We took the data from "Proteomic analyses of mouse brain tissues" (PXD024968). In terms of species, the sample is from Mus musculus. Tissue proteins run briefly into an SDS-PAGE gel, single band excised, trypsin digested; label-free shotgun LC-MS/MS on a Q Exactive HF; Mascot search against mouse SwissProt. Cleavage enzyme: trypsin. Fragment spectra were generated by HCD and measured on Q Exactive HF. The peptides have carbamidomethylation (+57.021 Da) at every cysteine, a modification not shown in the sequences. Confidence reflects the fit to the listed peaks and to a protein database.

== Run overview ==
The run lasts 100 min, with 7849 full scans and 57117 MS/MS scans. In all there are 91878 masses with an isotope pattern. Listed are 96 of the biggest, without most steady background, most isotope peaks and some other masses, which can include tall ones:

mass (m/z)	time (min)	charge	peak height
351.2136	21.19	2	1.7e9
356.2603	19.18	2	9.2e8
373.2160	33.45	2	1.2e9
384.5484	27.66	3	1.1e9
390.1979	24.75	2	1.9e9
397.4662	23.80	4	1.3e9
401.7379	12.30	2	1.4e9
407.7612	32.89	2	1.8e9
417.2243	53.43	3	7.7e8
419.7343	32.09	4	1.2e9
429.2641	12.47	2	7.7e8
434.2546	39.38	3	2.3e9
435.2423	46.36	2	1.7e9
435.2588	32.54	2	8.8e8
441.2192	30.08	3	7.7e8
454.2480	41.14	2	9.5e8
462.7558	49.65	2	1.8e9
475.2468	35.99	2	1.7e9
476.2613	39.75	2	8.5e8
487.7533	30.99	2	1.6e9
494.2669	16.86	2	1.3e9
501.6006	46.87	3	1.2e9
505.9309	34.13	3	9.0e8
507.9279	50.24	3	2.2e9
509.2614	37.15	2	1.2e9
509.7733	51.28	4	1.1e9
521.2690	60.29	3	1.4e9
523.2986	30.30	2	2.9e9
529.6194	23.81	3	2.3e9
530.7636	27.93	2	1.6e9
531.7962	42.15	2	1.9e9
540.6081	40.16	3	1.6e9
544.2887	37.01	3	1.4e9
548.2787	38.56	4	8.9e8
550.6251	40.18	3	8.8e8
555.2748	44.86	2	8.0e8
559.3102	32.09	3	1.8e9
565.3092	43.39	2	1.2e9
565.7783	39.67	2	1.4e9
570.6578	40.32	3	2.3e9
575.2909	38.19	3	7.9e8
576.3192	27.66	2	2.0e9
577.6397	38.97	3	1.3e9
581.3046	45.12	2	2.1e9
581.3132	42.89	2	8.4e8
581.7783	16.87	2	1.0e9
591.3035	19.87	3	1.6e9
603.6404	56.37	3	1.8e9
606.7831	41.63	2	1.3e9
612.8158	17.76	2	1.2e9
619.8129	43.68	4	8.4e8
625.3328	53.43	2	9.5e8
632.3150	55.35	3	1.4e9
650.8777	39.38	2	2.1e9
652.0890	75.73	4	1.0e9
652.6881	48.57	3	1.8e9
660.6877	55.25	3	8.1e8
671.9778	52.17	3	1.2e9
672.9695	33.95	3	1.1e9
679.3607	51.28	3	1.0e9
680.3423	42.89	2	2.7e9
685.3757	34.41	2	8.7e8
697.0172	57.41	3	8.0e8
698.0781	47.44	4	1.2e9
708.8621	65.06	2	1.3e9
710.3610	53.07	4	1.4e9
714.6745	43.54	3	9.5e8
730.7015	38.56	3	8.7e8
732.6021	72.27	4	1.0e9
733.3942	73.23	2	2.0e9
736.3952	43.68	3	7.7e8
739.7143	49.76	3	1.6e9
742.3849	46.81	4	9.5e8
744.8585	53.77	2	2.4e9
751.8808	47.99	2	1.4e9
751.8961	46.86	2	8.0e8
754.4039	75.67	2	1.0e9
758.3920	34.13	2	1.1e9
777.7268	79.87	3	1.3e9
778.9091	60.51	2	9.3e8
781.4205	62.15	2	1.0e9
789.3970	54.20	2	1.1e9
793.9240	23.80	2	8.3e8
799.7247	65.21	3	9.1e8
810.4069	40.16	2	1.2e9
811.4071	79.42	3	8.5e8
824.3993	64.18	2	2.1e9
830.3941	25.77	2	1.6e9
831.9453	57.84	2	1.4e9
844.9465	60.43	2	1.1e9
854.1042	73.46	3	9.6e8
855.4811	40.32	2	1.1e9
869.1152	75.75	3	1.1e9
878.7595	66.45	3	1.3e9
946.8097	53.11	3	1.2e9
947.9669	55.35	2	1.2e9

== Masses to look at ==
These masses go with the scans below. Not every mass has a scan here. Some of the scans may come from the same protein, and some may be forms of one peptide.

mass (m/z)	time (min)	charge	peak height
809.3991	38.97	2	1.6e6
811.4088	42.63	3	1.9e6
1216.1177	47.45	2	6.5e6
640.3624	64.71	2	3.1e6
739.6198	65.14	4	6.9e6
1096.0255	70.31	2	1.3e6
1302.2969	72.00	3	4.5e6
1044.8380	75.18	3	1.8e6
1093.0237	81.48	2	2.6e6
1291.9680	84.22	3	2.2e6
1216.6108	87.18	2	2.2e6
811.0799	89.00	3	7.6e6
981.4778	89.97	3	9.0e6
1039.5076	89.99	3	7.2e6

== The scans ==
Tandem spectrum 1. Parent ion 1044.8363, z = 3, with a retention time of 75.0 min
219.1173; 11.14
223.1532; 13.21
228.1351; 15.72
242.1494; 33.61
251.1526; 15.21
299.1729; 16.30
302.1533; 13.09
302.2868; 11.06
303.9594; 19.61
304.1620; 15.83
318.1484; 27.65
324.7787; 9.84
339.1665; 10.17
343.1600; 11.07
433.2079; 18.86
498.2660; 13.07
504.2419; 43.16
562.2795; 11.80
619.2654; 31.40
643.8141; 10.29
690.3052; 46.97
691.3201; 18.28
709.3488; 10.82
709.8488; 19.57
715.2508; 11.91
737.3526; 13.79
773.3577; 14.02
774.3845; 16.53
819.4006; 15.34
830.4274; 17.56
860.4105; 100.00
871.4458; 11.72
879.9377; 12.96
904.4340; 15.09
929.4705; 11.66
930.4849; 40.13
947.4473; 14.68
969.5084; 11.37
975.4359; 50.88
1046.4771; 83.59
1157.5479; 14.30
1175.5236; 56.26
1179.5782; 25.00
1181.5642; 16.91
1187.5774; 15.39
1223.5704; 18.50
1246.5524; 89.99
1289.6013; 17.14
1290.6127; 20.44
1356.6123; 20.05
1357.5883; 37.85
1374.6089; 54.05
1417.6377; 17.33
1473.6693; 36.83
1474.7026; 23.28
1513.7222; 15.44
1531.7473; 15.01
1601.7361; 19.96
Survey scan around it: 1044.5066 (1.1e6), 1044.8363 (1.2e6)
Possible sequences:
* MVALM(ox)QEKN(deam)DLQLQVQAEADGLADAEER: tentative, 60%
* M(ox)VALMQEKN(deam)DLQLQVQAEADGLADAEER: speculative, 20%
* M(ox)VALMQ(deam)EKNDLQLQVQAEADGLADAEER: speculative, 10%
Localization is not certain.
Protein: Myosin-4 (Myh4, Q5SX39)
Peak assignments for the first candidate: int(QV) 228.14, int(LQ) 242.15, int(VQA) 299.17, b3 302.15, y2 304.16, y3 433.21, y4 504.24, b5 562.28, y5 619.27, y6 690.31, b12^2 709.85, y14^2 737.35, y8 860.41, b15^2 879.94, b8-H2O 929.47, y9 975.44, y10 1046.48, y21^2 1157.55, y11 1175.52, y12 1246.55, b11 1290.61, y13-H2O 1356.61, y13-NH3 1357.59, y13 1374.61, y14 1473.67, b13-H2O 1513.72, b13 1531.75, y15 1601.74

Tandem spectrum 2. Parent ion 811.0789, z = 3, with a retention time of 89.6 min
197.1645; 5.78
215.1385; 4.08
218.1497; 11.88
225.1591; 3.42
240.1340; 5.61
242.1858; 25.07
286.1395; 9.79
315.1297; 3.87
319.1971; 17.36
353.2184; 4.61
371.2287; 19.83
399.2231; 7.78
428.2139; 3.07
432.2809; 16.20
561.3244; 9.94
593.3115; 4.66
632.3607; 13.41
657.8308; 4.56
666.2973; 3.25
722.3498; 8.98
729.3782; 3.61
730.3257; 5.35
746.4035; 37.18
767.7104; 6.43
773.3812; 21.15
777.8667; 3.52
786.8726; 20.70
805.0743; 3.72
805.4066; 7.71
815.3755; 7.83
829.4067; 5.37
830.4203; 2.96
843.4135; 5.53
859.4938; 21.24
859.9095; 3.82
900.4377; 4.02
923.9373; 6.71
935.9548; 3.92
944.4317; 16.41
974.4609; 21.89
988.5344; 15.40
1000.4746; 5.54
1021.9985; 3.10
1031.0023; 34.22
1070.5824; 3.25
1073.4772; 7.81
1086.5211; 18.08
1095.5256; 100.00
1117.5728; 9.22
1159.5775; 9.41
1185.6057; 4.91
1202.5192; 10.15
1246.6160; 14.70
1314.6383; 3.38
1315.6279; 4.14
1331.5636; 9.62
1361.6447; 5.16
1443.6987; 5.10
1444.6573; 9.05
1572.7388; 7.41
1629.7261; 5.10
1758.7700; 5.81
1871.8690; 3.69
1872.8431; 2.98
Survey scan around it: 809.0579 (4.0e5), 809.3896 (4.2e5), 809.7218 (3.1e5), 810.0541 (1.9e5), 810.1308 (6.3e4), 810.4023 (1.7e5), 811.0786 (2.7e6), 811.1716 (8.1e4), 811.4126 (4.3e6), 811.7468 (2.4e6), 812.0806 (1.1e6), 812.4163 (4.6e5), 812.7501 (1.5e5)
Possible sequences:
* IKELTERAEDEEEINAELTAK: firm, 99%
Protein: Myosin-4 (Myh4, Q5SX39)
Peak assignments: int(LT) 215.14, y2 218.15, b2-NH3 225.16, b2 242.19, int(NAE) 315.13, y3 319.20, b3-H2O 353.22, b3 371.23, int(EINA) 428.21, y4 432.28, y5 561.32, b10^2 593.31, y6 632.36, b11^2 657.83, b12^2 722.35, y7-NH3 729.38, y7 746.40, y20^3 773.38, b13-H2O^2 777.87, b13^2 786.87, parent-H2O^3 805.07, parent-NH3^3 805.41, b14^2 843.41, y8 859.49, b15^2 900.44, y16^2 923.94, b16^2 935.95, y17^2 974.46, y9 988.53, b17^2 1000.47, y18-H2O^2 1022.00, y18^2 1031.00, b9 1070.58, y19-H2O^2 1086.52, y19^2 1095.53, y10 1117.57, y20^2 1159.58, b10 1185.61, y11 1246.62, y12 1361.64, b12 1443.70, b13 1572.74

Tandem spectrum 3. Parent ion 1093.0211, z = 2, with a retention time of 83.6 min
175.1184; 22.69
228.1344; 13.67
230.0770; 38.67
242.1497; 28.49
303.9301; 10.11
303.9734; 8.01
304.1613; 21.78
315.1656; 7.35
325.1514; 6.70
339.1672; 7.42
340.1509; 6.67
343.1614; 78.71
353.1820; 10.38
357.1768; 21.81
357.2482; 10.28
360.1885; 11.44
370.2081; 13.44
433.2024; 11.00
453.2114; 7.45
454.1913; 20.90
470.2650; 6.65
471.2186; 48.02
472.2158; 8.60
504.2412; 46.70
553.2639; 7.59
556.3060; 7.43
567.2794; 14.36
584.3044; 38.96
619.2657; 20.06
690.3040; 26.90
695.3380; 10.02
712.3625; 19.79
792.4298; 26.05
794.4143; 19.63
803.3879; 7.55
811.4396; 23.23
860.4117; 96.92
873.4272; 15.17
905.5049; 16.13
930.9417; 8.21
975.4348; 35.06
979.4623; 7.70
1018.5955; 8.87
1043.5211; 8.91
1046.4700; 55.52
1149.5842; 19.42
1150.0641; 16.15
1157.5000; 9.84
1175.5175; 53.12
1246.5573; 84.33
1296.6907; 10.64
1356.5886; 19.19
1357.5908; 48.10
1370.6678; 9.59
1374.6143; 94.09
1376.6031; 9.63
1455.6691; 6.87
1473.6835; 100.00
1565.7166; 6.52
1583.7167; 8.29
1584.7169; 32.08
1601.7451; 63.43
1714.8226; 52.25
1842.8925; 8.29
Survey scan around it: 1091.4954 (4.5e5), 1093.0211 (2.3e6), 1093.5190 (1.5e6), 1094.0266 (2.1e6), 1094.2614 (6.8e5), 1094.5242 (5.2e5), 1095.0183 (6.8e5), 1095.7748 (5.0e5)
Possible sequences:
* NDLQLQVQAEADGLADAEER: firm, 99%
Protein: Myosin-4 (Myh4, Q5SX39)
Peak assignments: y1 175.12, int(QV) 228.13, b2 230.08, int(LQ) 242.15, y2 304.16, a3 315.17, b3-H2O 325.15, b3 343.16, int(DLQ) 357.18, int(QLQ) 370.21, y3 433.20, b4-H2O 453.21, b4-NH3 454.19, b4 471.22, y4 504.24, a5 556.31, b5-NH3 567.28, b5 584.30, y5 619.27, y6 690.30, b6-NH3 695.34, b6 712.36, y7 803.39, b7 811.44, y8 860.41, y9 975.43, y10 1046.47, y11-H2O 1157.50, y11 1175.52, y12 1246.56, y13-H2O 1356.59, y13-NH3 1357.59, y13 1374.61, y14-H2O 1455.67, y14 1473.68, y15-H2O 1583.72, y15-NH3 1584.72, y15 1601.75, y16 1714.82, y17 1842.89

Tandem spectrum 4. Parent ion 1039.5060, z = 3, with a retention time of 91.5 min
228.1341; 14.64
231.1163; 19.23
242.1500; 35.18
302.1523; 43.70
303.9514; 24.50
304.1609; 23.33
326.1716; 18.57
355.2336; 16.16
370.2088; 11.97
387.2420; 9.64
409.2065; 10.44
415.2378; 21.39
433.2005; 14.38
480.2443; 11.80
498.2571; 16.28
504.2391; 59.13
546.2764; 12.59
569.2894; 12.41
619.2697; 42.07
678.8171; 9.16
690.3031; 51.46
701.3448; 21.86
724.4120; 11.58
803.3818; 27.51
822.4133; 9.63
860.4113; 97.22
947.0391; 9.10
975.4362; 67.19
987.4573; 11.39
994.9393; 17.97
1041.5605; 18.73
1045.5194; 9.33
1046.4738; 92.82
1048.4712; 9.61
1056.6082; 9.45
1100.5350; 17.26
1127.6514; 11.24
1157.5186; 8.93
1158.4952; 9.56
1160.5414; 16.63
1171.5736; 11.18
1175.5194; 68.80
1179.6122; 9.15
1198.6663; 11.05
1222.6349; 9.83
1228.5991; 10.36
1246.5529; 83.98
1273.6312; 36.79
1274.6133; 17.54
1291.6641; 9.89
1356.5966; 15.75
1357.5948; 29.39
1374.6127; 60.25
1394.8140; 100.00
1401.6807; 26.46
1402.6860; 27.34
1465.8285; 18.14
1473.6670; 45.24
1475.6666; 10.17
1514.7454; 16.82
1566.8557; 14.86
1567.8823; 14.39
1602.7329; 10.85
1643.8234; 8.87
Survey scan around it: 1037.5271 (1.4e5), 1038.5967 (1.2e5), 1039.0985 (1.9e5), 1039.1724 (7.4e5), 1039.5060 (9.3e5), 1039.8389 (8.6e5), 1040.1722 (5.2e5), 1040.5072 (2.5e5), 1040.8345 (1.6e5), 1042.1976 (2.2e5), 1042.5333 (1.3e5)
Possible sequences:
* MVALMQEKNDLQLQVQAEADGLADAEER as its M+1 isotope: fair, 65%
* MVALMQEKNDLQLQ(deam)VQAEADGLADAEER: speculative, 25%
The extra dalton could be deamidation or an isotope peak.
Protein: Myosin-4 (Myh4, Q5SX39)
Peak assignments for the first candidate: int(QV) 228.13, b2 231.12, int(LQ) 242.15, b3 302.15, y2 304.16, int(LQL) 355.23, int(QLQ) 370.21, a4 387.24, b4 415.24, y3 433.20, y4 504.24, b5 546.28, y5 619.27, y6 690.30, b12^2 701.34, b7 803.38, y8 860.41, y9 975.44, b9 1045.52, y10 1046.47, y11-H2O 1157.52, y11-NH3 1158.50, b10 1160.54, y11 1175.52, y12 1246.55, b11 1273.63, y13-H2O 1356.60, y13-NH3 1357.59, y13 1374.61, b12 1401.68, b12 iso1 1402.69, y14 1473.67

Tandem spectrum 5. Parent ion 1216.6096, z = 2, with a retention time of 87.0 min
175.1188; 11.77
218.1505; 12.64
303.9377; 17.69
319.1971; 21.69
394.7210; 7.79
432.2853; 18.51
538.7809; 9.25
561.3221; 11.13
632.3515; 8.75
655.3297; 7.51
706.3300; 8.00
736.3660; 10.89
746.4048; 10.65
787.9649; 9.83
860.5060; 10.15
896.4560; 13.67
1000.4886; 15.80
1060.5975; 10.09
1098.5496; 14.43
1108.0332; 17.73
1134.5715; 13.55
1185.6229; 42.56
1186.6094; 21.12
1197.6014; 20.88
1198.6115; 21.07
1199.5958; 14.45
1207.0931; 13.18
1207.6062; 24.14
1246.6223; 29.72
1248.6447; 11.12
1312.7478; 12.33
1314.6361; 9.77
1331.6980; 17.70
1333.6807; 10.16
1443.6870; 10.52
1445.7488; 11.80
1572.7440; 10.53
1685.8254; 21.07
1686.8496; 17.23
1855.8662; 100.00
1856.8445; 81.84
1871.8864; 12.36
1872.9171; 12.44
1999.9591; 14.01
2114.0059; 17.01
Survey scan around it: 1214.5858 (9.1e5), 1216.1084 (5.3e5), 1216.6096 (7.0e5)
Possible sequences:
* IKELTERAEDEEEINAELTAK as its M+1 isotope: good, 90%
Protein: Myosin-4 (Myh4, Q5SX39)
Peak assignments: y2 218.15, y3 319.20, y4 432.29, y5 561.32, y6 632.35, y7 746.40, b17^2 1000.49, b19-H2O^2 1098.55, b10 1185.62, parent-H2O^2 1207.09, parent-NH3^2 1207.61, y11 1246.62, b11 1314.64, b12 1443.69, b13 1572.74, b14 1685.83, b17 1999.96

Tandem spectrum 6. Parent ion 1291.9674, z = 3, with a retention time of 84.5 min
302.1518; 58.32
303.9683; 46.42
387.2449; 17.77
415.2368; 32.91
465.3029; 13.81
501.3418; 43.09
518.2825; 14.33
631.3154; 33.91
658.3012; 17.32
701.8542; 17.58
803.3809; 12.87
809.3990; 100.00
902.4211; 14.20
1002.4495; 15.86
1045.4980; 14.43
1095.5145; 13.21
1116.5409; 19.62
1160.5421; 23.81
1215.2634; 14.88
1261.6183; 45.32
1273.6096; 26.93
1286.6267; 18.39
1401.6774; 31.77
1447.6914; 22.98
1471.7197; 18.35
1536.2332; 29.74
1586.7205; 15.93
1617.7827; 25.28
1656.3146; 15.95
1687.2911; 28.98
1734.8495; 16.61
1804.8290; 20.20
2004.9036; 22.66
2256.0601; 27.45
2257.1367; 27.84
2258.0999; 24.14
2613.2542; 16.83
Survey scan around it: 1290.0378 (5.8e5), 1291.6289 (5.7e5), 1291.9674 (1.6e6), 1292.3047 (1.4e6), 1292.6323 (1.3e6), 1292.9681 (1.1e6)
Possible sequences:
* MVALMQEKNDLQLQVQAEADGLADAEERCDQLIK as its M+1 isotope: good, 85%
* something else: speculative, 15%
Protein: Myosin-4 (Myh4, Q5SX39)
Peak assignments: b3 302.15, a4 387.24, b4 415.24, y4 501.34, y10^2 631.32, b7 803.38, y14^2 809.40, y16^2 902.42, b9 1045.50, b10 1160.54, y10 1261.62, b11 1273.61, b12 1401.68, y12 1447.69, y26^2 1471.72, y14 1617.78, b20 2256.06

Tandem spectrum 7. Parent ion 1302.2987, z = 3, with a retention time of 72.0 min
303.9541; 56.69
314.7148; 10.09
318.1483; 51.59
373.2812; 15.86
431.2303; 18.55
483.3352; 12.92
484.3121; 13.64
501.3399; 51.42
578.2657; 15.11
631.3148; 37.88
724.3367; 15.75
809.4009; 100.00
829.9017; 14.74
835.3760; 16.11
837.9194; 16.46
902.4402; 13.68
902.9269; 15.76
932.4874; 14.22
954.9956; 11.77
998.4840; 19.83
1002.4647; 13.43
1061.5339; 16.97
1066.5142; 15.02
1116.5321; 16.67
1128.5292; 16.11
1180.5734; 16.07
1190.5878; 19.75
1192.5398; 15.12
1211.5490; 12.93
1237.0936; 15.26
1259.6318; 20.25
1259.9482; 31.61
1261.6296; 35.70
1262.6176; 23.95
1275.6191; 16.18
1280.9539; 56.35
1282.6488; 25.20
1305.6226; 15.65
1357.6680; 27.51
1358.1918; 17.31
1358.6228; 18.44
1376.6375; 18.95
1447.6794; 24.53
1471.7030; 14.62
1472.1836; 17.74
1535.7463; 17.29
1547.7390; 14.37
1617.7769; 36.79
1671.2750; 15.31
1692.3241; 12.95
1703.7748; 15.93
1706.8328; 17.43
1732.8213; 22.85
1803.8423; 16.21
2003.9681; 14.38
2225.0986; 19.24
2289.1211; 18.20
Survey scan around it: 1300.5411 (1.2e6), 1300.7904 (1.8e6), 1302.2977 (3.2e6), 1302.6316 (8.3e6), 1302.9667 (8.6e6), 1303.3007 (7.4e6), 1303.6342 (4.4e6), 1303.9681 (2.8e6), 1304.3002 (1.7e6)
Possible sequences:
* M(ox)VALM(ox)QEKNDLQLQVQAEADGLADAEERCDQLIK: firm, 99%
Protein: Myosin-4 (Myh4, Q5SX39)
Peak assignments: b3 318.15, y3 373.28, b4 431.23, y4-NH3 484.31, y4 501.34, b5 578.27, y10^2 631.31, y12^2 724.34, y14^2 809.40, b7 835.38, b14^2 837.92, y16^2 902.44, y7 932.49, y18^2 1002.46, y8 1061.53, y19^2 1066.51, b10-CH4SO 1128.53, y9 1190.59, b10 1192.54, y10 1261.63, b11 1305.62, y11-H2O 1358.62, y11 1376.64, y12 1447.68, y26^2 1471.70, y27^2 1535.75, y14 1617.78, y15 1732.82, y16 1803.84, y18 2003.97

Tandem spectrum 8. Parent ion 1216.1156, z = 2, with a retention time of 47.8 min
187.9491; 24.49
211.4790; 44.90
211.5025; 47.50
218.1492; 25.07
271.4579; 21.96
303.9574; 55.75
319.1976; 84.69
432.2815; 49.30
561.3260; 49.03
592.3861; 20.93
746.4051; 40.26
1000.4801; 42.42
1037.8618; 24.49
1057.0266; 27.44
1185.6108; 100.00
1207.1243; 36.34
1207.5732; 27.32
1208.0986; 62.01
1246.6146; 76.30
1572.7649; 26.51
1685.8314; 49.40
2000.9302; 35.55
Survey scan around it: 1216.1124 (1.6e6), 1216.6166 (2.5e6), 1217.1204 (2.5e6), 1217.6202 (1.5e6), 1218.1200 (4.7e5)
The same neutral mass as scan 2, in a different charge state, but 42 min earlier. Shared peaks include that scan's b10, b17^2, y2, y3, y4, y5, y7 and y11.
Possible sequences:
* IKELTERAEDEEEINAELTAK: good, 90%
Protein: Myosin-4 (Myh4, Q5SX39)
Peak assignments: y2 218.15, y3 319.20, y4 432.28, y5 561.33, y7 746.41, b17^2 1000.48, b18^2 1057.03, b10 1185.61, parent-H2O^2 1207.12, y11 1246.61, b14 1685.83

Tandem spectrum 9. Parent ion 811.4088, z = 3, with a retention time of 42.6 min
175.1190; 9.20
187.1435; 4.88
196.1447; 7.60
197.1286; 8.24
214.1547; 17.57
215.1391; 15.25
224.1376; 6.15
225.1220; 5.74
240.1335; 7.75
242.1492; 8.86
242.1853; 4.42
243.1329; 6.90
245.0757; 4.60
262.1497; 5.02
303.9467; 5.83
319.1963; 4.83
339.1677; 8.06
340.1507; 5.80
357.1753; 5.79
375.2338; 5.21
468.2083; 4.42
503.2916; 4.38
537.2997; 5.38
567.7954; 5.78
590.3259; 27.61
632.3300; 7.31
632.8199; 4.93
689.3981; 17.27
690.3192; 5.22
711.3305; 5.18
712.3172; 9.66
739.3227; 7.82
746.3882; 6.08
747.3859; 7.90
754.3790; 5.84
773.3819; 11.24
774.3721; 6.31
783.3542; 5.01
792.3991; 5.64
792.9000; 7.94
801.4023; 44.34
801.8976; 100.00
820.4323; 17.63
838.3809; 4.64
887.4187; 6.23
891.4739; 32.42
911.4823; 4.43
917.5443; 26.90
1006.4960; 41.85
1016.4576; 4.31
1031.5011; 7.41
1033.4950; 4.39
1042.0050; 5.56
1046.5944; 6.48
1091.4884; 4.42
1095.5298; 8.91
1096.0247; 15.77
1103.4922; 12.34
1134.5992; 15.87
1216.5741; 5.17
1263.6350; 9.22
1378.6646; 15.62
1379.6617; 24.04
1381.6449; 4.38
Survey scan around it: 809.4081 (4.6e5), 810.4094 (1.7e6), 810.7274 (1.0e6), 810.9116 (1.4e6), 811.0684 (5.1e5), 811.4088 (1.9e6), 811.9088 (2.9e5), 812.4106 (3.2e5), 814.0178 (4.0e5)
Possible sequences:
* IKELTERAEDEEEIN(deam)AELTAK: tentative, 45%
* something else: tentative, 55%
Protein: Myosin-4 (Myh4, Q5SX39), if the peptide is right
Peak assignments: b2 242.19, y3 319.20, y7 747.39, y18^2 1031.50

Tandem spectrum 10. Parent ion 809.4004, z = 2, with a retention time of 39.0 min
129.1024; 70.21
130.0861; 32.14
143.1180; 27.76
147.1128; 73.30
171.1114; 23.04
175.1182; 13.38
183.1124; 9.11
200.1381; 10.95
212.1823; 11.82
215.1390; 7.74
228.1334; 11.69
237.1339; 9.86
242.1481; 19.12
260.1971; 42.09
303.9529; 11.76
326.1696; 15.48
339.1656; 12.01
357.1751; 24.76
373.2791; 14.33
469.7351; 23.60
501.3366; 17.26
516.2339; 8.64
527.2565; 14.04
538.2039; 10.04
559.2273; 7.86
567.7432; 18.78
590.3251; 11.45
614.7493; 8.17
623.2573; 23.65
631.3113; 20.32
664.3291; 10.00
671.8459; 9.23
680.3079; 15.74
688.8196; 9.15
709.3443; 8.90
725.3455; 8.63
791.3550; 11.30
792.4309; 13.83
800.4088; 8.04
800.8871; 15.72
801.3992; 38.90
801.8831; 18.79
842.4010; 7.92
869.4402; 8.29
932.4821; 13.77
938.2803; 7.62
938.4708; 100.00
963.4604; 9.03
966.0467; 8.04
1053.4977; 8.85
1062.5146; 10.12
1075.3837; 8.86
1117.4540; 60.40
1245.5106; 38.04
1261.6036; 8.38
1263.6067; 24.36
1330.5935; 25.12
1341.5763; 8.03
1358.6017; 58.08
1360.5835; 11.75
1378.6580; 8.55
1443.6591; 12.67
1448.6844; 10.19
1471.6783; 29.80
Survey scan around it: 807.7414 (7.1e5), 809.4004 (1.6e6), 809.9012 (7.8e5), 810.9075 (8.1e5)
Against scan 7, this peptide measures about 2287.09 Da lighter. The peaks in common include that scan's y3, y4, y7, y10 and y10^2.
Possible sequences:
* GLADAEERCDQLIK: firm, 99%
Protein: Myosin-4 (Myh4, Q5SX39) (or a close relative)
Peak assignments: y1-H2O 129.10, y1-NH3 130.09, a2 143.12, y1 147.11, b2 171.11, b3 242.15, y2 260.20, b4-H2O 339.17, b4 357.18, y3 373.28, y4 501.34, b10^2 559.23, b11-NH3^2 614.75, b11^2 623.26, y10^2 631.31, y11-NH3^2 680.31, y11^2 688.82, parent-NH3^2 800.89, b8 842.40, y7 932.48, b10 1117.45, b11 1245.51, y10 1261.60, a12 1330.59, b12-NH3 1341.58, b12 1358.60, b13 1471.68

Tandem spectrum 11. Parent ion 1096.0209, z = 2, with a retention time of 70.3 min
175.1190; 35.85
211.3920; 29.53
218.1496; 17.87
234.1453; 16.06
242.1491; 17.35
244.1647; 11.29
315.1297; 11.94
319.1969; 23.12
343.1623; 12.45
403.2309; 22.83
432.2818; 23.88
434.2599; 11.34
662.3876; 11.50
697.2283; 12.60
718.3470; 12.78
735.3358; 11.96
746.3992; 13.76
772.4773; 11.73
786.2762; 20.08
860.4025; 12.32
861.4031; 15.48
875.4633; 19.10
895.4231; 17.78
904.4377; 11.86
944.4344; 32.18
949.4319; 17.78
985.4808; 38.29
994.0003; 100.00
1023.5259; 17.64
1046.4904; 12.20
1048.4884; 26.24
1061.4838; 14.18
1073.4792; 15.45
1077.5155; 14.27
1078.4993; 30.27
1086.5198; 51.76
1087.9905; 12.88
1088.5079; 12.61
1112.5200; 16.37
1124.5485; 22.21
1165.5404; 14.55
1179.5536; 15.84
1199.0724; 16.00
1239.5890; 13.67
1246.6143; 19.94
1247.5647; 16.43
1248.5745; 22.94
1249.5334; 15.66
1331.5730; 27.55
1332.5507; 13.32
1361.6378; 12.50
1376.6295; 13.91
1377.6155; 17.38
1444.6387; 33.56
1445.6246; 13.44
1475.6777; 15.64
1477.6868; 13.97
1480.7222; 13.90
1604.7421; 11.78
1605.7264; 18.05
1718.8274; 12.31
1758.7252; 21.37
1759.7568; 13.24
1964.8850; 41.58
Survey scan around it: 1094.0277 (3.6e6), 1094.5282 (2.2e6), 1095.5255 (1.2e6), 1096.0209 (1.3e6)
Possible sequences:
* ELTERAEDEEEINAELTAK as its M+1 isotope: tentative, 40%
* something else: tentative, 60%
Protein: Myosin-4 (Myh4, Q5SX39), if the peptide is right
Peak assignments: y2 218.15, int(NAE) 315.13, y3 319.20, y4 432.28, y7 746.40, b8 944.43, b9 1073.48, parent-H2O^2 1086.52, y11 1246.61, b11 1331.57, y12 1361.64, b12 1444.64

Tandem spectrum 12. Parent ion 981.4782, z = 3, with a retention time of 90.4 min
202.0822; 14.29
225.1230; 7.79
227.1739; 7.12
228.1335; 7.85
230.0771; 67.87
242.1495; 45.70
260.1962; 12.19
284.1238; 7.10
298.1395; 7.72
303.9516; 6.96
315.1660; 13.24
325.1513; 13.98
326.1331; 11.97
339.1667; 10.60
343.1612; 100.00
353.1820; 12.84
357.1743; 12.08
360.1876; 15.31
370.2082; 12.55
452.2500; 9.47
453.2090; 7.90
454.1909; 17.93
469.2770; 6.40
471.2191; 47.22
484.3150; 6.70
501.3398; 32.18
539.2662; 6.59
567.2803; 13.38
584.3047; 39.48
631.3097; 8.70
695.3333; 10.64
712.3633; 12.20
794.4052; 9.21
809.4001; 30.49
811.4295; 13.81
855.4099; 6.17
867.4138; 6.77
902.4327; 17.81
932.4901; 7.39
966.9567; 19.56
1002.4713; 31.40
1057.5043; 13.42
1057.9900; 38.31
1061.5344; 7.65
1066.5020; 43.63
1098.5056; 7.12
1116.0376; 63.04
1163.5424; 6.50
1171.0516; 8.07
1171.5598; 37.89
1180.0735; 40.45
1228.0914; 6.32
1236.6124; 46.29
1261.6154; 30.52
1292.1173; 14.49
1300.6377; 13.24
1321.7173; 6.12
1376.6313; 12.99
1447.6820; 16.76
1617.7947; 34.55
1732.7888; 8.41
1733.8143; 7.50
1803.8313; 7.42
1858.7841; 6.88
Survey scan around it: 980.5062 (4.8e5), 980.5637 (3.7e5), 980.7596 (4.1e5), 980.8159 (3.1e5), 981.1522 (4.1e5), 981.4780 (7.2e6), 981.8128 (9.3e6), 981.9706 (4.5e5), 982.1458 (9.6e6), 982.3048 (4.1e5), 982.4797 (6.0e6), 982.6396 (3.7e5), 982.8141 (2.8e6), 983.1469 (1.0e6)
Compared with scan 3, the neutral mass is about 757.39 Da heavier. Shared peaks include scan 3's b2, b3, b4, b5, b6 and b7. Moved by the same mass: scan 3's y1 to 932.49 (y7 here), y2 to 1061.53 (y8 here), y4 to 1261.62 (y10 here), y5 to 1376.63 (y11 here), y6 to 1447.68 (y12 here).
Possible sequences:
* NDLQLQVQAEADGLADAEERCDQLIK: firm, 99%
Protein: Myosin-4 (Myh4, Q5SX39)
Peak assignments: a2 202.08, int(LI) 227.17, int(QV) 228.13, b2 230.08, int(LQ) 242.15, y2 260.20, a3 315.17, b3-H2O 325.15, b3-NH3 326.13, b3 343.16, int(DLQ) 357.17, int(QLQ) 370.21, b4-H2O 453.21, b4-NH3 454.19, int(QLQV) 469.28, b4 471.22, y4-NH3 484.32, y4 501.34, b5-NH3 567.28, b5 584.30, y10^2 631.31, b6-NH3 695.33, b6 712.36, b7-NH3 794.41, y14^2 809.40, b7 811.43, y16^2 902.43, y7 932.49, y17^2 966.96, y18^2 1002.47, y19-H2O^2 1057.50, y19-NH3^2 1057.99, y8 1061.53, y19^2 1066.50, y20^2 1116.04, y21-H2O^2 1171.05, y21-NH3^2 1171.56, y21^2 1180.07, y22-NH3^2 1228.09, y22^2 1236.61, y10 1261.62, y23-NH3^2 1292.12, y23^2 1300.64, y11 1376.63, y12 1447.68, y14 1617.79, y16 1803.83

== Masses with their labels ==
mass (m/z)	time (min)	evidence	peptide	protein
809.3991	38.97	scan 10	GLADAEERCDQLIK	Myh4 (or a close relative)
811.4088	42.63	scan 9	IKELTERAEDEEEIN(deam)AELTAK (only a guess)	Myh4, if the peptide is right
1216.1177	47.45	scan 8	IKELTERAEDEEEINAELTAK	Myh4
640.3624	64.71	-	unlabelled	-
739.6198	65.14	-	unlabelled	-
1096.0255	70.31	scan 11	ELTERAEDEEEINAELTAK as its M+1 isotope (only a guess)	Myh4, if the peptide is right
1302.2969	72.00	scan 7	M(ox)VALM(ox)QEKNDLQLQVQAEADGLADAEERCDQLIK	Myh4
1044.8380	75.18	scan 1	MVALM(ox)QEKN(deam)DLQLQVQAEADGLADAEER (site uncertain)	Myh4
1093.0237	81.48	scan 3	NDLQLQVQAEADGLADAEER	Myh4
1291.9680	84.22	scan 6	MVALMQEKNDLQLQVQAEADGLADAEERCDQLIK as its M+1 isotope	Myh4
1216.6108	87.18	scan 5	IKELTERAEDEEEINAELTAK as its M+1 isotope	Myh4
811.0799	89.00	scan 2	IKELTERAEDEEEINAELTAK	Myh4
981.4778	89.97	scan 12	NDLQLQVQAEADGLADAEERCDQLIK	Myh4
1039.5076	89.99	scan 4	MVALMQEKNDLQLQVQAEADGLADAEER as its M+1 isotope (uncertain)	Myh4

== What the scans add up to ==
- Scans 1, 2, 3, 4, 5, 6, 7, 8, 10 and 12: 6 peptides of Myosin-4 (Myh4, Q5SX39). These scans cover residues 881-914 and 923-943 of its 1939 residues. 1 of the peptides could also come from a close relative. Scans 9 and 11 may belong here too.